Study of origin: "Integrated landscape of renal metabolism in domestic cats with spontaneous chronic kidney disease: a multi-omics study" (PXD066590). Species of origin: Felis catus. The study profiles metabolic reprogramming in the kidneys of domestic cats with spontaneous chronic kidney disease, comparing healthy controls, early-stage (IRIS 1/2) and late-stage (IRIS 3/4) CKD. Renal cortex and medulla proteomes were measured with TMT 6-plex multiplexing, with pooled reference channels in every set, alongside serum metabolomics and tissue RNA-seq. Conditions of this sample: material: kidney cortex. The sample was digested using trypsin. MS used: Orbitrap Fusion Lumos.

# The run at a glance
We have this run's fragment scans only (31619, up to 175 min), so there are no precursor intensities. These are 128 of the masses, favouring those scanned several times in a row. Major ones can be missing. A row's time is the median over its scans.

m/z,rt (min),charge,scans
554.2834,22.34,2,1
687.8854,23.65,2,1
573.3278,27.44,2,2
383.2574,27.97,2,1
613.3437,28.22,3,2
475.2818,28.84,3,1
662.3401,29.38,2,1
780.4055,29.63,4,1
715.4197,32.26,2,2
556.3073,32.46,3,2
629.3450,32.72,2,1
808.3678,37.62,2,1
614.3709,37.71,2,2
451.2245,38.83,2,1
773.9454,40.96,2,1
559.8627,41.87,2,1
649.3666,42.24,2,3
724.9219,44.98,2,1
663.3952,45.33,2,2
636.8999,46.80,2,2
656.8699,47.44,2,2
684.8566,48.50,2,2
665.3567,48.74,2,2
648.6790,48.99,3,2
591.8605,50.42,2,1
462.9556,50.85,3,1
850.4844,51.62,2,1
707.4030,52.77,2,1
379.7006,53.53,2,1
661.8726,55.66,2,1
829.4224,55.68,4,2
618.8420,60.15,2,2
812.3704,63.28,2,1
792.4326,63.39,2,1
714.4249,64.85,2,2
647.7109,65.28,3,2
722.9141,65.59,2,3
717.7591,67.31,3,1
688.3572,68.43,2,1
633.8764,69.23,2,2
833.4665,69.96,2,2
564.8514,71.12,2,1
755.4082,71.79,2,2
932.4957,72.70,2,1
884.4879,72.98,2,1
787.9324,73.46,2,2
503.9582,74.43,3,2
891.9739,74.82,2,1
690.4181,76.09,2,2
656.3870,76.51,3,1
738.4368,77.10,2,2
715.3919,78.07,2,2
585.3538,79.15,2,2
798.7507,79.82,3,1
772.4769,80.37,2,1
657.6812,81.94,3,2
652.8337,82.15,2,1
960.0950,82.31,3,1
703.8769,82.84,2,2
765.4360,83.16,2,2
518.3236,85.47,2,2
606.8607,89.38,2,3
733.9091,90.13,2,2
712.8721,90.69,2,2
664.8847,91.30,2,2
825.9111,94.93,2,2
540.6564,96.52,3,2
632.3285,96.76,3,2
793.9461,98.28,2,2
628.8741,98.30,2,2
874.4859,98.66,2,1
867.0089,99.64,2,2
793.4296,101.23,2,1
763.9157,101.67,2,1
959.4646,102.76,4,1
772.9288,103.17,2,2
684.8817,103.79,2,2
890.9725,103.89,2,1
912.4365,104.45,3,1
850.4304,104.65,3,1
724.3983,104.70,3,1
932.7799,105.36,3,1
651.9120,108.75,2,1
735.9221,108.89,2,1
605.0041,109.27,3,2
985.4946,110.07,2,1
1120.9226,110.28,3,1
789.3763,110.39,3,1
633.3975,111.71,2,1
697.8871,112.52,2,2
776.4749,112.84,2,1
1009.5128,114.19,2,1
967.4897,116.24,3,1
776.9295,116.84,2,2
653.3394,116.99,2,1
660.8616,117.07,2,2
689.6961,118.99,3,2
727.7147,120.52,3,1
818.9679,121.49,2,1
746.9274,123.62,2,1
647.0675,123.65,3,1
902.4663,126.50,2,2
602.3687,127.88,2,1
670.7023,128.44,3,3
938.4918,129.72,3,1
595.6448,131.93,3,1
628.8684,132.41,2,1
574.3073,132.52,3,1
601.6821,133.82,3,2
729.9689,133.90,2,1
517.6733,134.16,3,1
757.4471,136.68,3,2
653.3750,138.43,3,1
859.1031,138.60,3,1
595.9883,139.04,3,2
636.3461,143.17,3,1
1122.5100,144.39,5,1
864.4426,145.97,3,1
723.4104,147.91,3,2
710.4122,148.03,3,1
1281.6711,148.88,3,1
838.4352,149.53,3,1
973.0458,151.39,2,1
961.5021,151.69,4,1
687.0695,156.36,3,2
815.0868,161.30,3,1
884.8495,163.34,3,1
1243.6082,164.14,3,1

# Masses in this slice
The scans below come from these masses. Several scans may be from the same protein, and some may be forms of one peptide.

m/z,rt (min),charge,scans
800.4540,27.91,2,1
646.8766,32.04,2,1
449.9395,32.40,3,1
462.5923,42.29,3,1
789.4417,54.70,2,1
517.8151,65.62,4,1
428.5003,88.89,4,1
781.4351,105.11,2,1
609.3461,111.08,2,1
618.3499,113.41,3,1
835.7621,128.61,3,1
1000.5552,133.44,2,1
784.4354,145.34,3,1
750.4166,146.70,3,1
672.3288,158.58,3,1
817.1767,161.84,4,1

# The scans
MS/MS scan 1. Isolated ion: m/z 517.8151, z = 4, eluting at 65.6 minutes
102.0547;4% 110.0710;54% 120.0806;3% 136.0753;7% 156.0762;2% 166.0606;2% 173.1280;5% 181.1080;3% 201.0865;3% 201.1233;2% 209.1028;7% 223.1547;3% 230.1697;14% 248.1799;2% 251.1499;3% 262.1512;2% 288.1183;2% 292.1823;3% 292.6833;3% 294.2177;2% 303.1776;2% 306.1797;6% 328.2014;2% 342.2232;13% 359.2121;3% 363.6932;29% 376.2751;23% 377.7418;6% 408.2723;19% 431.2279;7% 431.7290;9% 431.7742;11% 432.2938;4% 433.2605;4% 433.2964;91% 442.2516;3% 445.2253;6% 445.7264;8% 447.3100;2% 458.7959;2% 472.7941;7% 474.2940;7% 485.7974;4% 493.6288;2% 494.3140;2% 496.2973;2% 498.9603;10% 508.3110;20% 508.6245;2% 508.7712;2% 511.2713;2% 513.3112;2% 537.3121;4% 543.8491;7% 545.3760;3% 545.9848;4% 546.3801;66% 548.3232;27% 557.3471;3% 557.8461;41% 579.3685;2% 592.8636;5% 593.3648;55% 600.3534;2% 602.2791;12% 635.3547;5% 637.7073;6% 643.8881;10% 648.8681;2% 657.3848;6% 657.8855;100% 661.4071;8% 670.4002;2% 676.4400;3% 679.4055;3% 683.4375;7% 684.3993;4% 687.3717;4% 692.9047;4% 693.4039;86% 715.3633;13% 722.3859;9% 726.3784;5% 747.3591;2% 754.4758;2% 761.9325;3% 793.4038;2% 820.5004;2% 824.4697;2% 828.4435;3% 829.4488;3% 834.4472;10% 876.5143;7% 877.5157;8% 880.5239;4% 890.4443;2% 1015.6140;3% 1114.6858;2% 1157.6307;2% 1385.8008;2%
Shortlist:
1. [TMT6plex]-K[TMT6plex]LDEAVAEAHLGK[TMT6plex] - 0.99
Protein: S-adenosyl-L-homocysteine hydrolase NAD binding domain-containing protein (AHCY, A0ABI7Z0G6)
Ion assignments:
102.0547,E immonium
110.0710,H immonium
181.1080,int. AH-CO
201.0865,int. EA
209.1028,int. AH
223.1547,int. HL-CO
230.1697,cleaved tag
251.1499,int. HL
294.2177,b1^2
342.2232,y4^2
376.2751,y1
377.7418,y5^2
408.2723,b3^2
433.2605,y6-H2O^2
433.2964,y2
472.7941,b4^2
508.3110,b5^2
513.3112,parent-H2O^4
545.9848,b11^3
546.3801,y3
557.8461,b6^2
593.3648,b7^2
657.8855,b8^2
683.4375,y4
684.3993,b9-H2O^2
693.4039,b9^2
754.4758,y5
761.9325,b10^2
1015.6140,b5
1114.6858,b6
1385.8008,b9

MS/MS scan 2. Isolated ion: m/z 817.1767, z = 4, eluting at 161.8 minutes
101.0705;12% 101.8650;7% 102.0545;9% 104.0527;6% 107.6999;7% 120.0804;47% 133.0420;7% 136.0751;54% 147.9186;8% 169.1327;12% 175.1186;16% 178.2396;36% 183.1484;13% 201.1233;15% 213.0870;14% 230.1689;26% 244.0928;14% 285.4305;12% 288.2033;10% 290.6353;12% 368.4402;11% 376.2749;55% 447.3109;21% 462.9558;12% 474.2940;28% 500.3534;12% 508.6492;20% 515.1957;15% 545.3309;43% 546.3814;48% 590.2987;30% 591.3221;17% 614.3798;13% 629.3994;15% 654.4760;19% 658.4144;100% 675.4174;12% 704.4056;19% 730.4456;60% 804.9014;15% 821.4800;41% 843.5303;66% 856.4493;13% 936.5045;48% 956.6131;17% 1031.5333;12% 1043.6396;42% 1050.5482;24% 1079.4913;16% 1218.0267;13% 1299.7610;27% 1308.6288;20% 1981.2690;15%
Shortlist:
1. [TMT6plex]-MIALYDNEEVGSESAQGAQSLLTELVLR - 0.99
Protein: Aspartyl aminopeptidase (DNPEP, A0ABI7XXC0)
Ion assignments:
101.0705,Q immonium
102.0545,E immonium
104.0527,M immonium
136.0751,Y immonium
175.1186,y1
201.1233,int. SL
230.1689,cleaved tag
244.0928,int. NE
288.2033,y2
474.2940,b2
500.3534,y4
545.3309,b3
629.3994,y5
658.4144,b4
730.4456,y6
821.4800,b5
843.5303,y7
936.5045,b6
956.6131,y8
1043.6396,y9
1050.5482,b7
1299.7610,y12
1308.6288,b9

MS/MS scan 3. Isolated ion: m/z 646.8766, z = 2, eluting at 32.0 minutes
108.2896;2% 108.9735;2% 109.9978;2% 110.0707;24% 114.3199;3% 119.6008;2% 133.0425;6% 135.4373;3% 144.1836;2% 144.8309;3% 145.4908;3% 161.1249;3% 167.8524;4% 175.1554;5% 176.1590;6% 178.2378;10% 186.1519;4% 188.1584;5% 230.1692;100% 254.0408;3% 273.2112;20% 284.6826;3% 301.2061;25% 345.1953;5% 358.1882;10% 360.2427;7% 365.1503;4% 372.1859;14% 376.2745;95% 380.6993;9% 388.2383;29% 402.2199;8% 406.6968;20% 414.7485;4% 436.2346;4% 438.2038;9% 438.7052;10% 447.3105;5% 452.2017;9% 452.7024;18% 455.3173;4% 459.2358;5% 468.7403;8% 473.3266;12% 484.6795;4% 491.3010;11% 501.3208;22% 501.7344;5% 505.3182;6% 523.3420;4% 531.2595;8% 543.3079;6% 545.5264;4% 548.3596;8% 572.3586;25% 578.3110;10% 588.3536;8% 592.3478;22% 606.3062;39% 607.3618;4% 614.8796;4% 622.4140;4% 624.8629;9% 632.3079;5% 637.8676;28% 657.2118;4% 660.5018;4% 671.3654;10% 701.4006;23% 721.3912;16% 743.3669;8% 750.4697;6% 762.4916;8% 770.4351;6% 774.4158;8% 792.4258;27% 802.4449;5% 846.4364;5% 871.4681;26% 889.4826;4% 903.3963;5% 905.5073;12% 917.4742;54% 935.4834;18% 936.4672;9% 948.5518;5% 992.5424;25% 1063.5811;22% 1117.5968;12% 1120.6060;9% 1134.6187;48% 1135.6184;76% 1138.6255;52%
Shortlist:
1. [TMT6plex]-ASLAETDK[TMT6plex] - 0.99
Protein: V-type proton ATPase catalytic subunit A (ATP6V1A, A0ABI7XGE4)
Ion assignments:
230.1692,cleaved tag
273.2112,a1
301.2061,b1
360.2427,a2
376.2745,y1
388.2383,b2
473.3266,a3
491.3010,y2
501.3208,b3
572.3586,b4
592.3478,y3
637.8676,parent-H2O^2
701.4006,b5
721.3912,y4
774.4158,y5-H2O
792.4258,y5
802.4449,b6
889.4826,a7
905.5073,y6
917.4742,b7
992.5424,y7
Probable second peptide in the scan: [TMT6plex]-GQQQVFK[TMT6plex] (2+), giving y2 523.3420, b3 543.3079, y3 622.4140, b4 671.3654, y4 750.4697, b5 770.4351

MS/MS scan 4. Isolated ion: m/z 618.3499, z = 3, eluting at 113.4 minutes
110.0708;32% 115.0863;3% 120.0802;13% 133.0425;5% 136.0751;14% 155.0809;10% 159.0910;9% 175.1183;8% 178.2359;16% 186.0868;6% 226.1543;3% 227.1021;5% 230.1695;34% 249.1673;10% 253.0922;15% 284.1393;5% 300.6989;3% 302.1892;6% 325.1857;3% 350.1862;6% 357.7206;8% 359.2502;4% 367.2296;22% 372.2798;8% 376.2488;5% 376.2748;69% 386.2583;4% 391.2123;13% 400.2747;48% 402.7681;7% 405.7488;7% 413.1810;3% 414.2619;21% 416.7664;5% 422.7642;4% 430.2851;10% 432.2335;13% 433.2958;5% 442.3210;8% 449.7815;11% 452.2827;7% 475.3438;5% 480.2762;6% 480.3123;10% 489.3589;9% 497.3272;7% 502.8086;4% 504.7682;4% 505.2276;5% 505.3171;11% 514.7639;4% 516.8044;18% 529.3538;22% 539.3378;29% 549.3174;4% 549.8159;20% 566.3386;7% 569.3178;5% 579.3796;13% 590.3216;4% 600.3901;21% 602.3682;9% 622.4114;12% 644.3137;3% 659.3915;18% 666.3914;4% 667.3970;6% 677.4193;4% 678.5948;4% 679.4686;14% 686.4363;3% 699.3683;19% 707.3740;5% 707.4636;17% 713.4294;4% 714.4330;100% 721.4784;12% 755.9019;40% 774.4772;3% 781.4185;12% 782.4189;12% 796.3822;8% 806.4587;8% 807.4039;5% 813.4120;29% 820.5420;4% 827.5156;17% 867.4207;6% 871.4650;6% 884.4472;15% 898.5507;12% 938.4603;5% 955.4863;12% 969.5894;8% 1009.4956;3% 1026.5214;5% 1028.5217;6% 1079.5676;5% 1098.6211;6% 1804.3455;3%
Shortlist:
1. [TMT6plex]-SLVANLAAANC[Carbamidomethyl]YK[TMT6plex] - 0.99
Protein: Adenosine kinase (ADK, A0ABI8A0N5)
Ion assignments:
133.0425,C(cam) immonium
136.0751,Y immonium
230.1695,cleaved tag
350.1862,y3^2
359.2502,y1-NH3
376.2748,y1
430.2851,b2
529.3538,b3
539.3378,y2
600.3901,b4
686.4363,a5
699.3683,y3
714.4330,b5
796.3822,y4-NH3
813.4120,y4
827.5156,b6
867.4207,y5-NH3
884.4472,y5
898.5507,b7
938.4603,y6-NH3
955.4863,y6
969.5894,b8
1009.4956,y7-NH3
1026.5214,y7

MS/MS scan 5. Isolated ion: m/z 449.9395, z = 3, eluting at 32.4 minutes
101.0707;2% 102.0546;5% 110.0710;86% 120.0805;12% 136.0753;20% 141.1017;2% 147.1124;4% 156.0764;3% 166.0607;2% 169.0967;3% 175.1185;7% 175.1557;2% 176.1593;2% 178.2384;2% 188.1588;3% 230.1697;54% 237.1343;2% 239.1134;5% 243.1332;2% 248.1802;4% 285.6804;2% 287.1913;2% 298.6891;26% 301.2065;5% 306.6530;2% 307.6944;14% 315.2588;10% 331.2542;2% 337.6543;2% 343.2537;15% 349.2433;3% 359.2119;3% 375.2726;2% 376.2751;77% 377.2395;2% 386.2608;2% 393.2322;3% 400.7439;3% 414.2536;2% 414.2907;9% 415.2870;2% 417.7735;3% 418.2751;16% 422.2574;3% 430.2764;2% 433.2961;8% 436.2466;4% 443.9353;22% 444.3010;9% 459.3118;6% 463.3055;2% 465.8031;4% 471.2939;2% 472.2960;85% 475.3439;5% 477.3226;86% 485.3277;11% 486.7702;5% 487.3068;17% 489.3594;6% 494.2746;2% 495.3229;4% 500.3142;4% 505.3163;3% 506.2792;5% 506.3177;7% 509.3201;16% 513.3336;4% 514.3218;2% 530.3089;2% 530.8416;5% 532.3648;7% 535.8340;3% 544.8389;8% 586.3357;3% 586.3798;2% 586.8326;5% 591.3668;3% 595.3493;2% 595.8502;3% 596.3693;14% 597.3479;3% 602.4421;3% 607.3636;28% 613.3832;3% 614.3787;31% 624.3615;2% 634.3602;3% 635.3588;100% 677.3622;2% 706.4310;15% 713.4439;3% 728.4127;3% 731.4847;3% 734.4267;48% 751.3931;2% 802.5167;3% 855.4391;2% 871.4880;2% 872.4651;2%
Shortlist:
1. [TMT6plex]-IEYVHTK[TMT6plex] - 0.99
Protein: non-specific serine/threonine protein kinase (CSNK1A1, A0ABI7Z8I3)
Ion assignments:
102.0546,E immonium
110.0710,H immonium
136.0753,Y immonium
230.1697,cleaved tag
237.1343,int. VH
239.1134,int. HT
298.6891,y3-H2O^2
307.6944,y3^2
315.2588,a1
343.2537,b1
376.2751,y1
436.2466,b5^2
443.9353,parent-H2O^3
444.3010,a2
459.3118,y2-H2O
472.2960,b2
477.3226,y2
486.7702,b6^2
494.2746,y6-H2O^2
596.3693,y3-H2O
607.3636,a3
614.3787,y3
635.3588,b3
706.4310,a4
713.4439,y4
734.4267,b4
871.4880,b5

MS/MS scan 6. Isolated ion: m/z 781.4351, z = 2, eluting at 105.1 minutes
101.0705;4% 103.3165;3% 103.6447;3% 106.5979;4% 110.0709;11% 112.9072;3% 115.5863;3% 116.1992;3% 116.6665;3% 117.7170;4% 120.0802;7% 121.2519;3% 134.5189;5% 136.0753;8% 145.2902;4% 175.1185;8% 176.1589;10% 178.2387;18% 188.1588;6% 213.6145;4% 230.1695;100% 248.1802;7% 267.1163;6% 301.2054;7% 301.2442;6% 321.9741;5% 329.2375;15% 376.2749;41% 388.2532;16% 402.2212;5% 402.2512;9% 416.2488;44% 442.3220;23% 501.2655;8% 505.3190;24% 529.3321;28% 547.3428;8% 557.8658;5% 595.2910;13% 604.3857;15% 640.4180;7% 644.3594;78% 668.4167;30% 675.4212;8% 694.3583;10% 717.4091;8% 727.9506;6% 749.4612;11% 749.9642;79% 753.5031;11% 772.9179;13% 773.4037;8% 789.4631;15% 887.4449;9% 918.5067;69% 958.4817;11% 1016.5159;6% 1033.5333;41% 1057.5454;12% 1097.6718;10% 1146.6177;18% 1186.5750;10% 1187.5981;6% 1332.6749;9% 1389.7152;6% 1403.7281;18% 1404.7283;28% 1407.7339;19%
Shortlist:
1. [TMT6plex]-WLN[Deamidated]ENAVEK[TMT6plex] - 0.99
Protein: S-adenosyl-L-homocysteine hydrolase NAD binding domain-containing protein (AHCY, A0ABI7Z0G6)
Ion assignments:
230.1695,cleaved tag
376.2749,y1
388.2532,a1
416.2488,b1
505.3190,y2
529.3321,b2
604.3857,y3
644.3594,b3
675.4212,y4
772.9179,parent-NH3^2
773.4037,b4
789.4631,y5
887.4449,b5
918.5067,y6
958.4817,b6
1016.5159,y7-NH3
1033.5333,y7
1057.5454,b7
1146.6177,y8

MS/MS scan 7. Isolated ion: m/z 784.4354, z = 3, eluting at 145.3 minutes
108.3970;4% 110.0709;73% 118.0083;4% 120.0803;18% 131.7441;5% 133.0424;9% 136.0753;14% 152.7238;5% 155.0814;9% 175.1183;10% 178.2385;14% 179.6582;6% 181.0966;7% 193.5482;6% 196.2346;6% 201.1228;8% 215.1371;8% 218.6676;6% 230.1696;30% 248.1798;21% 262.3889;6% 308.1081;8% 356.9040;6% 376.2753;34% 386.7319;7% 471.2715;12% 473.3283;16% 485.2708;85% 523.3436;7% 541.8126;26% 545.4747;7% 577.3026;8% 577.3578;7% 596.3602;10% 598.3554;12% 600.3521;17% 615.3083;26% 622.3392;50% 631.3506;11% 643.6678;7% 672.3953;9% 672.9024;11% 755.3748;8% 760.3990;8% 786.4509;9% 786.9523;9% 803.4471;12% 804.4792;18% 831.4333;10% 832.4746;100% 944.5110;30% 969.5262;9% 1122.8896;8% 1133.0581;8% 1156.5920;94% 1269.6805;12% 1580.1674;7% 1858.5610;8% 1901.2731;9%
Shortlist:
1. [TMT6plex]-TSGFPIHLLPDIAEAGSLAGR - 0.99
Protein: Carbohydrate kinase FGGY N-terminal domain-containing protein (A0ABI7ZVS4)
Ion assignments:
110.0709,H immonium
120.0803,F immonium
175.1183,y1
201.1228,int. SL
230.1696,cleaved tag
485.2708,b7^2
541.8126,b8^2
598.3554,b9^2
622.3392,b4
631.3506,y7
760.3990,y8
804.4792,a6
831.4333,y9
832.4746,b6
944.5110,y10
969.5262,b7
1156.5920,y12
1269.6805,y13

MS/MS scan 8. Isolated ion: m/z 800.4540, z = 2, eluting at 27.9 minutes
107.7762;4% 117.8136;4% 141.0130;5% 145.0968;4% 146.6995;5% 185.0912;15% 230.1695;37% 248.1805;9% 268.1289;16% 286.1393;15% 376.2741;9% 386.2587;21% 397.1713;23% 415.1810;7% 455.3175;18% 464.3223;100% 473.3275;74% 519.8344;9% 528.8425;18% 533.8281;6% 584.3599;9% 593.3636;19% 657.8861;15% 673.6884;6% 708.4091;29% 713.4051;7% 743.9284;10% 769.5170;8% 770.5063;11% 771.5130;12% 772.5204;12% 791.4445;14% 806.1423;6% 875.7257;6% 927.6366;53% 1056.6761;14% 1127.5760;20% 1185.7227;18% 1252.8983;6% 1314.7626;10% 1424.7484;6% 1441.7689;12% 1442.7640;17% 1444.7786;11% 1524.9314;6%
Shortlist:
1. [Acetyl]-AATEEEPK[TMT6plex]PK[TMT6plex] - 0.99
Protein: Adenosine kinase (ADK, A0ABI8A0N5)
Ion assignments:
185.0912,b2
230.1695,cleaved tag
268.1289,b3-H2O
286.1393,b3
376.2741,y1
397.1713,b4-H2O
415.1810,b4
455.3175,y2-H2O
473.3275,y2
519.8344,y5-H2O^2
528.8425,y5^2
584.3599,y6-H2O^2
593.3636,y6^2
657.8861,y7^2
708.4091,y8^2
713.4051,int. EEPK[TMT6plex]
743.9284,y9^2
791.4445,parent-H2O^2
927.6366,y4
1056.6761,y5
1127.5760,b8
1185.7227,y6
1314.7626,y7

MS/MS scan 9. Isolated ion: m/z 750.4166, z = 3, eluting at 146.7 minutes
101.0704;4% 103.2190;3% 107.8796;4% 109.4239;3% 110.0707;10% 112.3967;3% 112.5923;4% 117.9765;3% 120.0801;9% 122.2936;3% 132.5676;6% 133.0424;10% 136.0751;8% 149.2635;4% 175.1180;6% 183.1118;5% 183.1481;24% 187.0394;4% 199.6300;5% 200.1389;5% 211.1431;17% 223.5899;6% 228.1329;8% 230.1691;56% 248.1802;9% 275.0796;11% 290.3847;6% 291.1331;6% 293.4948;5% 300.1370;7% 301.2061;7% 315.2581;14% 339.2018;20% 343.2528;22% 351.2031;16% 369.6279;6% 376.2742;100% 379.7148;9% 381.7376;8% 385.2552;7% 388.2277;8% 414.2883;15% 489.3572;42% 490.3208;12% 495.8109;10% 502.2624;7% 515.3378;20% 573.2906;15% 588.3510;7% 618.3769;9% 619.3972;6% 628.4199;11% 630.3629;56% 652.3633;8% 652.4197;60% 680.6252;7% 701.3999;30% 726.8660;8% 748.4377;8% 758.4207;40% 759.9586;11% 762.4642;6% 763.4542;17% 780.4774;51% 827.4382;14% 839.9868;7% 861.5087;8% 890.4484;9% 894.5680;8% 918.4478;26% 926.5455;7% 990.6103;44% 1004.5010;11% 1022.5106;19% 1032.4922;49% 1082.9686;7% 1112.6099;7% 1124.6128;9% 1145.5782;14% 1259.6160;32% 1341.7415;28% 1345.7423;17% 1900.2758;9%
Shortlist:
1. [TMT6plex]-ALTDAGC[Carbamidomethyl]NLNPLQYIK[TMT6plex] - 0.99
Protein: Sec1 family domain containing 1 (SCFD1, A0ABI7YZY4)
Ion assignments:
101.0704,Q immonium
133.0424,C(cam) immonium
136.0751,Y immonium
183.1481,int. PL-CO
200.1389,int. NL-CO
211.1431,int. PL
228.1329,int. NL
230.1691,cleaved tag
275.0796,int. C[Carbamidomethyl]N
301.2061,b1
339.2018,int. PLQ
376.2742,y1
414.2883,b2
489.3572,y2
495.8109,y6^2
502.2624,int. PLQY
515.3378,b3
630.3629,b4
652.4197,y3
701.3999,b5
758.4207,b6
762.4642,y4-H2O
763.4542,y4-NH3
780.4774,y4
918.4478,b7
990.6103,y6
1004.5010,a8
1032.4922,b8
1145.5782,b9
1259.6160,b10

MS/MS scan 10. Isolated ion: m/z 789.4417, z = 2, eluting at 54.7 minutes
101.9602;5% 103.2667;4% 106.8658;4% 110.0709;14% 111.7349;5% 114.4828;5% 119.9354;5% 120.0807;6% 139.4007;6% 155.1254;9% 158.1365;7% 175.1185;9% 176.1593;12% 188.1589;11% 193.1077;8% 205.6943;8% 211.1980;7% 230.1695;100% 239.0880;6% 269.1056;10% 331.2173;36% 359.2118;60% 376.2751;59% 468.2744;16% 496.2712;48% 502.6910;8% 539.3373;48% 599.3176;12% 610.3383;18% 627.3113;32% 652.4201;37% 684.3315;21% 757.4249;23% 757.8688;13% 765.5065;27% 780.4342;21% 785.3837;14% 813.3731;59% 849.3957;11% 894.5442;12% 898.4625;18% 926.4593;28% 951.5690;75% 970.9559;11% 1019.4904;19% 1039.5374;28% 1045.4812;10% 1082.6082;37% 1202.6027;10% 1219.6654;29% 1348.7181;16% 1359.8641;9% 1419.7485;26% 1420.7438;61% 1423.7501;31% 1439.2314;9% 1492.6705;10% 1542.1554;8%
Shortlist:
1. [TMT6plex]-EHMGEILYK[TMT6plex] - 0.99
Protein: V-type proton ATPase catalytic subunit A (ATP6V1A, A0ABI7XGE4)
Ion assignments:
110.0709,H immonium
230.1695,cleaved tag
269.1056,int. HM
331.2173,a1
359.2118,b1
376.2751,y1
468.2744,a2
496.2712,b2
539.3373,y2
599.3176,a3
610.3383,y8^2
627.3113,b3
652.4201,y3
684.3315,b4
765.5065,y4
780.4342,parent-H2O^2
785.3837,a5
813.3731,b5
894.5442,y5
898.4625,a6
926.4593,b6
951.5690,y6
1039.5374,b7
1082.6082,y7
1202.6027,b8
1219.6654,y8

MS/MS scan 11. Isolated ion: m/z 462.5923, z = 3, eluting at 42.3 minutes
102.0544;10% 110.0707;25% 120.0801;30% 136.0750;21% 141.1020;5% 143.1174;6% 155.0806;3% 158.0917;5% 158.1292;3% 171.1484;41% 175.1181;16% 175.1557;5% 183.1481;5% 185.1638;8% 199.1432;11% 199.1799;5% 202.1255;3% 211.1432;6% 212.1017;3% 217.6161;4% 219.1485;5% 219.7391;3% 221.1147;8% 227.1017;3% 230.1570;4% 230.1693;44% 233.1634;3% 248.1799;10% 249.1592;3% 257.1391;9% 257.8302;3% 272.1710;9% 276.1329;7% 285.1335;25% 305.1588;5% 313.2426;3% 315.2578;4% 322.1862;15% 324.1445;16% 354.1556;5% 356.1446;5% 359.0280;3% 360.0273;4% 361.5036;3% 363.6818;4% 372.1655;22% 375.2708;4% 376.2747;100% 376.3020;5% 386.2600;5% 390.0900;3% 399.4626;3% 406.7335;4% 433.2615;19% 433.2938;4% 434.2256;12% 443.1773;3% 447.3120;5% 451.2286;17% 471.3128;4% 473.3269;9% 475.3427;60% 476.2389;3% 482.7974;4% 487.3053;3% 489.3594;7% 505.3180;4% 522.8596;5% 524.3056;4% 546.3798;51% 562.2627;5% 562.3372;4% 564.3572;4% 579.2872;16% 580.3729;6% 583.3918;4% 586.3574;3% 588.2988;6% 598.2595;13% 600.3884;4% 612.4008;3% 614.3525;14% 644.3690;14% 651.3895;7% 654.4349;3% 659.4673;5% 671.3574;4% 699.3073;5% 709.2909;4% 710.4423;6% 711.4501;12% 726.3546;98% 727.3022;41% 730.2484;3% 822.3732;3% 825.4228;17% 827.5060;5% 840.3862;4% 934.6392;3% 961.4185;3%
Shortlist:
1. HFSPEEIAVK[TMT6plex] - 0.99
Protein: SHSP domain-containing protein (HSPB6, A0ABI7X2P6)
Ion assignments:
102.0544,E immonium
110.0707,H immonium
120.0801,F immonium
230.1693,cleaved tag
257.1391,a2
285.1335,b2
354.1556,b3-H2O
356.1446,int. PEE
372.1655,b3
376.2747,y1
443.1773,int. SPEE
475.3427,y2
546.3798,y3
598.2595,b5
659.4673,y4
699.3073,a6
709.2909,b6-H2O
727.3022,b6
822.3732,b7-H2O
840.3862,b7

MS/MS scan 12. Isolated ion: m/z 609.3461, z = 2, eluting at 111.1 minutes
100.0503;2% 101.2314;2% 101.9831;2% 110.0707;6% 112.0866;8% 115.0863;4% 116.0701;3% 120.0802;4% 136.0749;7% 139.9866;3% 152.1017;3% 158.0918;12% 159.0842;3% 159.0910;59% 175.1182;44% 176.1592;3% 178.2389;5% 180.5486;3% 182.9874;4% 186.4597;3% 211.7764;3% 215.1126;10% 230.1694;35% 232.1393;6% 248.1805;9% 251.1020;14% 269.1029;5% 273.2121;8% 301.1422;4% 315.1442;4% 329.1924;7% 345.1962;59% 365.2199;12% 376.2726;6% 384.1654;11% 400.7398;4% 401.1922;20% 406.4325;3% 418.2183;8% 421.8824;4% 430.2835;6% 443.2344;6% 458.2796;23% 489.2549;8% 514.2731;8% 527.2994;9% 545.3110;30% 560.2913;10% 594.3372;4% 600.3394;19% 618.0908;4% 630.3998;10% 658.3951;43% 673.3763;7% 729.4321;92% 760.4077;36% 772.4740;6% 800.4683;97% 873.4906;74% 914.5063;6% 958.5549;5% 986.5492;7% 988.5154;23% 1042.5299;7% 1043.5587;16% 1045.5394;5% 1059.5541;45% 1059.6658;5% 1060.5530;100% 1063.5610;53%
Shortlist:
1. [TMT6plex]-DISLAAWGR - 0.99
Protein: S-adenosyl-L-homocysteine hydrolase NAD binding domain-containing protein (AHCY, A0ABI7Z0G6)
Ion assignments:
112.0866,R-NH3 immonium
158.0918,y1-NH3
159.0910,W immonium
175.1182,y1
215.1126,y2-NH3
230.1694,cleaved tag
232.1393,y2
315.1442,int. AWG
345.1962,b1
401.1922,y3-NH3
418.2183,y3
430.2835,a2
458.2796,b2
489.2549,y4
527.2994,b3-H2O
545.3110,b3
560.2913,y5
600.3394,parent-H2O^2
630.3998,a4
658.3951,b4
673.3763,y6
729.4321,b5
760.4077,y7
772.4740,a6
800.4683,b6
873.4906,y8
958.5549,a7
986.5492,b7
1043.5587,b8

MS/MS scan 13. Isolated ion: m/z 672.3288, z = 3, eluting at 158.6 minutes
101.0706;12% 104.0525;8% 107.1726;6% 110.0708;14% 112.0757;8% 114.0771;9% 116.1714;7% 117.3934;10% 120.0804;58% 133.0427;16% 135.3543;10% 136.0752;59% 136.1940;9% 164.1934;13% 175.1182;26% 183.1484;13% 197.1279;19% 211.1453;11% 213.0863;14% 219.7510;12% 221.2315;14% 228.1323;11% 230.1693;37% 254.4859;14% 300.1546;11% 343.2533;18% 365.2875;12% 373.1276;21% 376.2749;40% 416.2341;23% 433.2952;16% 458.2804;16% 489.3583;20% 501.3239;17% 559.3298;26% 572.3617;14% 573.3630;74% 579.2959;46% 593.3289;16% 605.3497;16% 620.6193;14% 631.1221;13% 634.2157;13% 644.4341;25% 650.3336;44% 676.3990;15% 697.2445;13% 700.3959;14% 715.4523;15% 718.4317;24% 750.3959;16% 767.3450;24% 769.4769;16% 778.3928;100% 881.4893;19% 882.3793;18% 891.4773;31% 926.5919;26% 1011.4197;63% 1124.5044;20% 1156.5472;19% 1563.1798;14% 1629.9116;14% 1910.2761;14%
Shortlist:
1. [TMT6plex]-ADYAQLLEDMQN[Deamidated]AFR - 0.80
2. [TMT6plex]-ADYAQLLEDMQ[Deamidated]NAFR - 0.20
Protein: V-type proton ATPase catalytic subunit A (ATP6V1A, A0ABI7XGE4)
Ion assignments, assuming the first:
101.0706,Q immonium
104.0525,M immonium
120.0804,F immonium
136.0752,Y immonium
175.1182,y1
230.1693,cleaved tag
416.2341,b2
579.2959,b3
650.3336,b4
750.3959,a5
767.3450,y6
778.3928,b5
882.3793,y7
891.4773,b6
1011.4197,y8
1124.5044,y9

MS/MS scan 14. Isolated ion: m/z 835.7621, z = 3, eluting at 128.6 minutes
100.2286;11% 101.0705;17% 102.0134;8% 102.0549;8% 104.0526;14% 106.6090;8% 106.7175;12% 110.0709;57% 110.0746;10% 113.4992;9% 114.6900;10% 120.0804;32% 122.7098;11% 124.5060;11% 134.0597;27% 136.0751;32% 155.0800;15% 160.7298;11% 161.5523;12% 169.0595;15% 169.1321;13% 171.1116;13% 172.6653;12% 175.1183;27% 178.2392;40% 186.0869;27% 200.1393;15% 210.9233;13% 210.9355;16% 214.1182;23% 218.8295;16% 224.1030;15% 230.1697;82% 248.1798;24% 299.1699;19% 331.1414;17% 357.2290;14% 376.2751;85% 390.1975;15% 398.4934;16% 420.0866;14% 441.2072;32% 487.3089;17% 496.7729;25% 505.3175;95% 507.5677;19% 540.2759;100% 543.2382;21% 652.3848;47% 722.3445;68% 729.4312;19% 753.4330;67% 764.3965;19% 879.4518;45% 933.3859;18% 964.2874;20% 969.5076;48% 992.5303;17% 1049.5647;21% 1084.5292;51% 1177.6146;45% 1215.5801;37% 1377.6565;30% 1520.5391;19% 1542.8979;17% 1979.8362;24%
Shortlist:
1. TTTHVPLELGQIMDSETFEK[TMT6plex] - 0.99
Protein: CAAX prenyl protease (ZMPSTE24, A0ABI8AC98)
Ion assignments:
101.0705,Q immonium
102.0549,E immonium
104.0526,M immonium
110.0709,H immonium
120.0804,F immonium
171.1116,int. LG
186.0869,int. GQ
230.1697,cleaved tag
299.1699,int. LGQ
376.2751,y1
441.2072,b4
487.3089,y2-H2O
496.7729,b9^2
505.3175,y2
540.2759,b5
652.3848,y3
753.4330,y4
879.4518,b8
969.5076,y6
992.5303,b9
1049.5647,b10
1084.5292,y7
1177.6146,b11
1215.5801,y8

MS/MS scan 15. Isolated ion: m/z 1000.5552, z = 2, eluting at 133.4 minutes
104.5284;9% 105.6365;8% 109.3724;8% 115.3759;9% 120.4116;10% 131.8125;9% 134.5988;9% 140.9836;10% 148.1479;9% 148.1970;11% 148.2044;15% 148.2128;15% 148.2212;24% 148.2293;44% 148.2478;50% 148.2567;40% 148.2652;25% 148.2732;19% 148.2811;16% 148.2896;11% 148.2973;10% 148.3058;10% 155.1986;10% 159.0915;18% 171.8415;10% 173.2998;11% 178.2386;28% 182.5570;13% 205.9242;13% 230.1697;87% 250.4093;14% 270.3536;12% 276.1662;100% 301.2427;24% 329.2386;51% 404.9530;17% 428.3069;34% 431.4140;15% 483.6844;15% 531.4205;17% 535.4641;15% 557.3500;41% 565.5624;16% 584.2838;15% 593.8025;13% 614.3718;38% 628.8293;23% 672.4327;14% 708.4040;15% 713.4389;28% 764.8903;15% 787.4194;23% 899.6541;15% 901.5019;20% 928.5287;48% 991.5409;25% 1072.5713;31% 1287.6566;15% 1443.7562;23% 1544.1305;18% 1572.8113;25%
Shortlist:
1. [TMT6plex]-VVEGVSQPVWLVSDTR - 0.90
Protein: Phosphomevalonate kinase (PMVK, A0ABI7YYI8)
Ion assignments:
159.0915,W immonium
230.1697,cleaved tag
276.1662,y2
301.2427,a1
329.2386,b1
428.3069,b2
557.3500,b3
614.3718,b4
713.4389,b5
928.5287,b7
991.5409,parent-H2O^2
1072.5713,y9
1287.6566,y11
1443.7562,y13
1572.8113,y14

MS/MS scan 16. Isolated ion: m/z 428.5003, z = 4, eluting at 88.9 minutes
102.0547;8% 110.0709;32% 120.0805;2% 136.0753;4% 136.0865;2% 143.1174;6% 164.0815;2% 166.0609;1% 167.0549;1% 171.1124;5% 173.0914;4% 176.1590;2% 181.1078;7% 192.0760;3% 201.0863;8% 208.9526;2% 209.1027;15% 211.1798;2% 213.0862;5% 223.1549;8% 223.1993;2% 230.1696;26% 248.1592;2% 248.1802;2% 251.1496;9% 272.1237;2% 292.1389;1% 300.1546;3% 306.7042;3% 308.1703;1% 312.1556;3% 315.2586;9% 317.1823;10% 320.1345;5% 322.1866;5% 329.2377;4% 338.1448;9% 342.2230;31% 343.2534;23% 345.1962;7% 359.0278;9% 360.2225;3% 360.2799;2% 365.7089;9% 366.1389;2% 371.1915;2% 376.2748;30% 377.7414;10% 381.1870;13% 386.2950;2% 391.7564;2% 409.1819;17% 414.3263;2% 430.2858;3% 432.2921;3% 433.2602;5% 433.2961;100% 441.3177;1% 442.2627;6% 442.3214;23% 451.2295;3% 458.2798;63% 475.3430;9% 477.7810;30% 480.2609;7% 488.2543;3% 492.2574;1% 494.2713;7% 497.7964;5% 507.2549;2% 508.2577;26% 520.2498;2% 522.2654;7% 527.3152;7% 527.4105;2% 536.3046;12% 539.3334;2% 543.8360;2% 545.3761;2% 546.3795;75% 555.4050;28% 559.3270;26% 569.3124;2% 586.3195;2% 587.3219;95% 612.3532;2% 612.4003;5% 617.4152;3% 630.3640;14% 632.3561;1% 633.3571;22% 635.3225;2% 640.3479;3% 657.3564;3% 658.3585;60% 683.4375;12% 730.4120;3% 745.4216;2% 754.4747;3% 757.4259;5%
Compared with scan 1, the neutral mass is about 357.26 Da lighter. Recurring here: that scan's y1, y2, y3, y4, y4^2, y5 and y5^2. Moved by the same mass: scan 1's b5 to 658.3585 (b4 here), b6 to 757.4259 (b5 here).
Shortlist:
1. [TMT6plex]-LDEAVAEAHLGK[TMT6plex] - 0.99
Protein: S-adenosyl-L-homocysteine hydrolase NAD binding domain-containing protein (AHCY, A0ABI7Z0G6)
Ion assignments:
102.0547,E immonium
110.0709,H immonium
143.1174,int. AV-CO
171.1124,int. AV
173.0914,int. EA-CO
181.1078,int. AH-CO
201.0863,int. EA
209.1027,int. AH
223.1549,int. HL-CO
230.1696,cleaved tag
251.1496,int. HL
272.1237,int. AEA
300.1546,int. EAV
308.1703,int. HLG
315.2586,a1
320.1345,int. EAH-H2O
322.1866,int. AHL
338.1448,int. EAH
342.2230,y4^2
343.2534,b1
371.1915,int. EAVA
376.2748,y1
377.7414,y5^2
409.1819,int. AEAH
430.2858,a2
433.2602,y6-H2O^2
433.2961,y2
442.2627,y6^2
451.2295,int. EAHL
458.2798,b2
477.7810,y7^2
527.3152,y8^2
546.3795,y3
559.3270,a3
569.3124,b3-H2O
587.3219,b3
630.3640,a4
640.3479,b4-H2O
658.3585,b4
683.4375,y4
754.4747,y5
757.4259,b5

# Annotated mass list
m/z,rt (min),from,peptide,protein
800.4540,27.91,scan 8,[Acetyl]-AATEEEPK[TMT6plex]PK[TMT6plex],ADK
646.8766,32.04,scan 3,[TMT6plex]-ASLAETDK[TMT6plex],ATP6V1A
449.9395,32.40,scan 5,[TMT6plex]-IEYVHTK[TMT6plex],CSNK1A1
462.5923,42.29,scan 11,HFSPEEIAVK[TMT6plex],HSPB6
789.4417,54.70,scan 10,[TMT6plex]-EHMGEILYK[TMT6plex],ATP6V1A
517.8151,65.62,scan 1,[TMT6plex]-K[TMT6plex]LDEAVAEAHLGK[TMT6plex],AHCY
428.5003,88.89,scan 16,[TMT6plex]-LDEAVAEAHLGK[TMT6plex],AHCY
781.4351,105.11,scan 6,[TMT6plex]-WLN[Deamidated]ENAVEK[TMT6plex],AHCY
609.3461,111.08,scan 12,[TMT6plex]-DISLAAWGR,AHCY
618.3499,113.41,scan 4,[TMT6plex]-SLVANLAAANC[Carbamidomethyl]YK[TMT6plex],ADK
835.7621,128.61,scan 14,TTTHVPLELGQIMDSETFEK[TMT6plex],ZMPSTE24
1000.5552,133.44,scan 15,[TMT6plex]-VVEGVSQPVWLVSDTR,PMVK
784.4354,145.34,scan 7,[TMT6plex]-TSGFPIHLLPDIAEAGSLAGR,Carbohydrate kinase FGGY N-terminal domain-containing protein (A0ABI7ZVS4)
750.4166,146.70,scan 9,[TMT6plex]-ALTDAGC[Carbamidomethyl]NLNPLQYIK[TMT6plex],SCFD1
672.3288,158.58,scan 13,[TMT6plex]-ADYAQLLEDMQN[Deamidated]AFR (site uncertain),ATP6V1A
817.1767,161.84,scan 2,[TMT6plex]-MIALYDNEEVGSESAQGAQSLLTELVLR,DNPEP

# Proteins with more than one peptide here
- Scans 1, 6, 12 and 16: 4 peptides of S-adenosyl-L-homocysteine hydrolase NAD binding domain-containing protein (AHCY, A0ABI7Z0G6). These scans cover residues 19-27, 318-326 and 397-409 of its 440 residues.
- Scans 3, 10 and 13: 3 peptides of V-type proton ATPase catalytic subunit A (ATP6V1A, A0ABI7XGE4). These scans cover residues 500-507, 573-581 and 600-614 of its 618 residues.
- Scans 4 and 8: 2 peptides of Adenosine kinase (ADK, A0ABI8A0N5). These scans cover residues 2-11 and 175-187 of its 387 residues.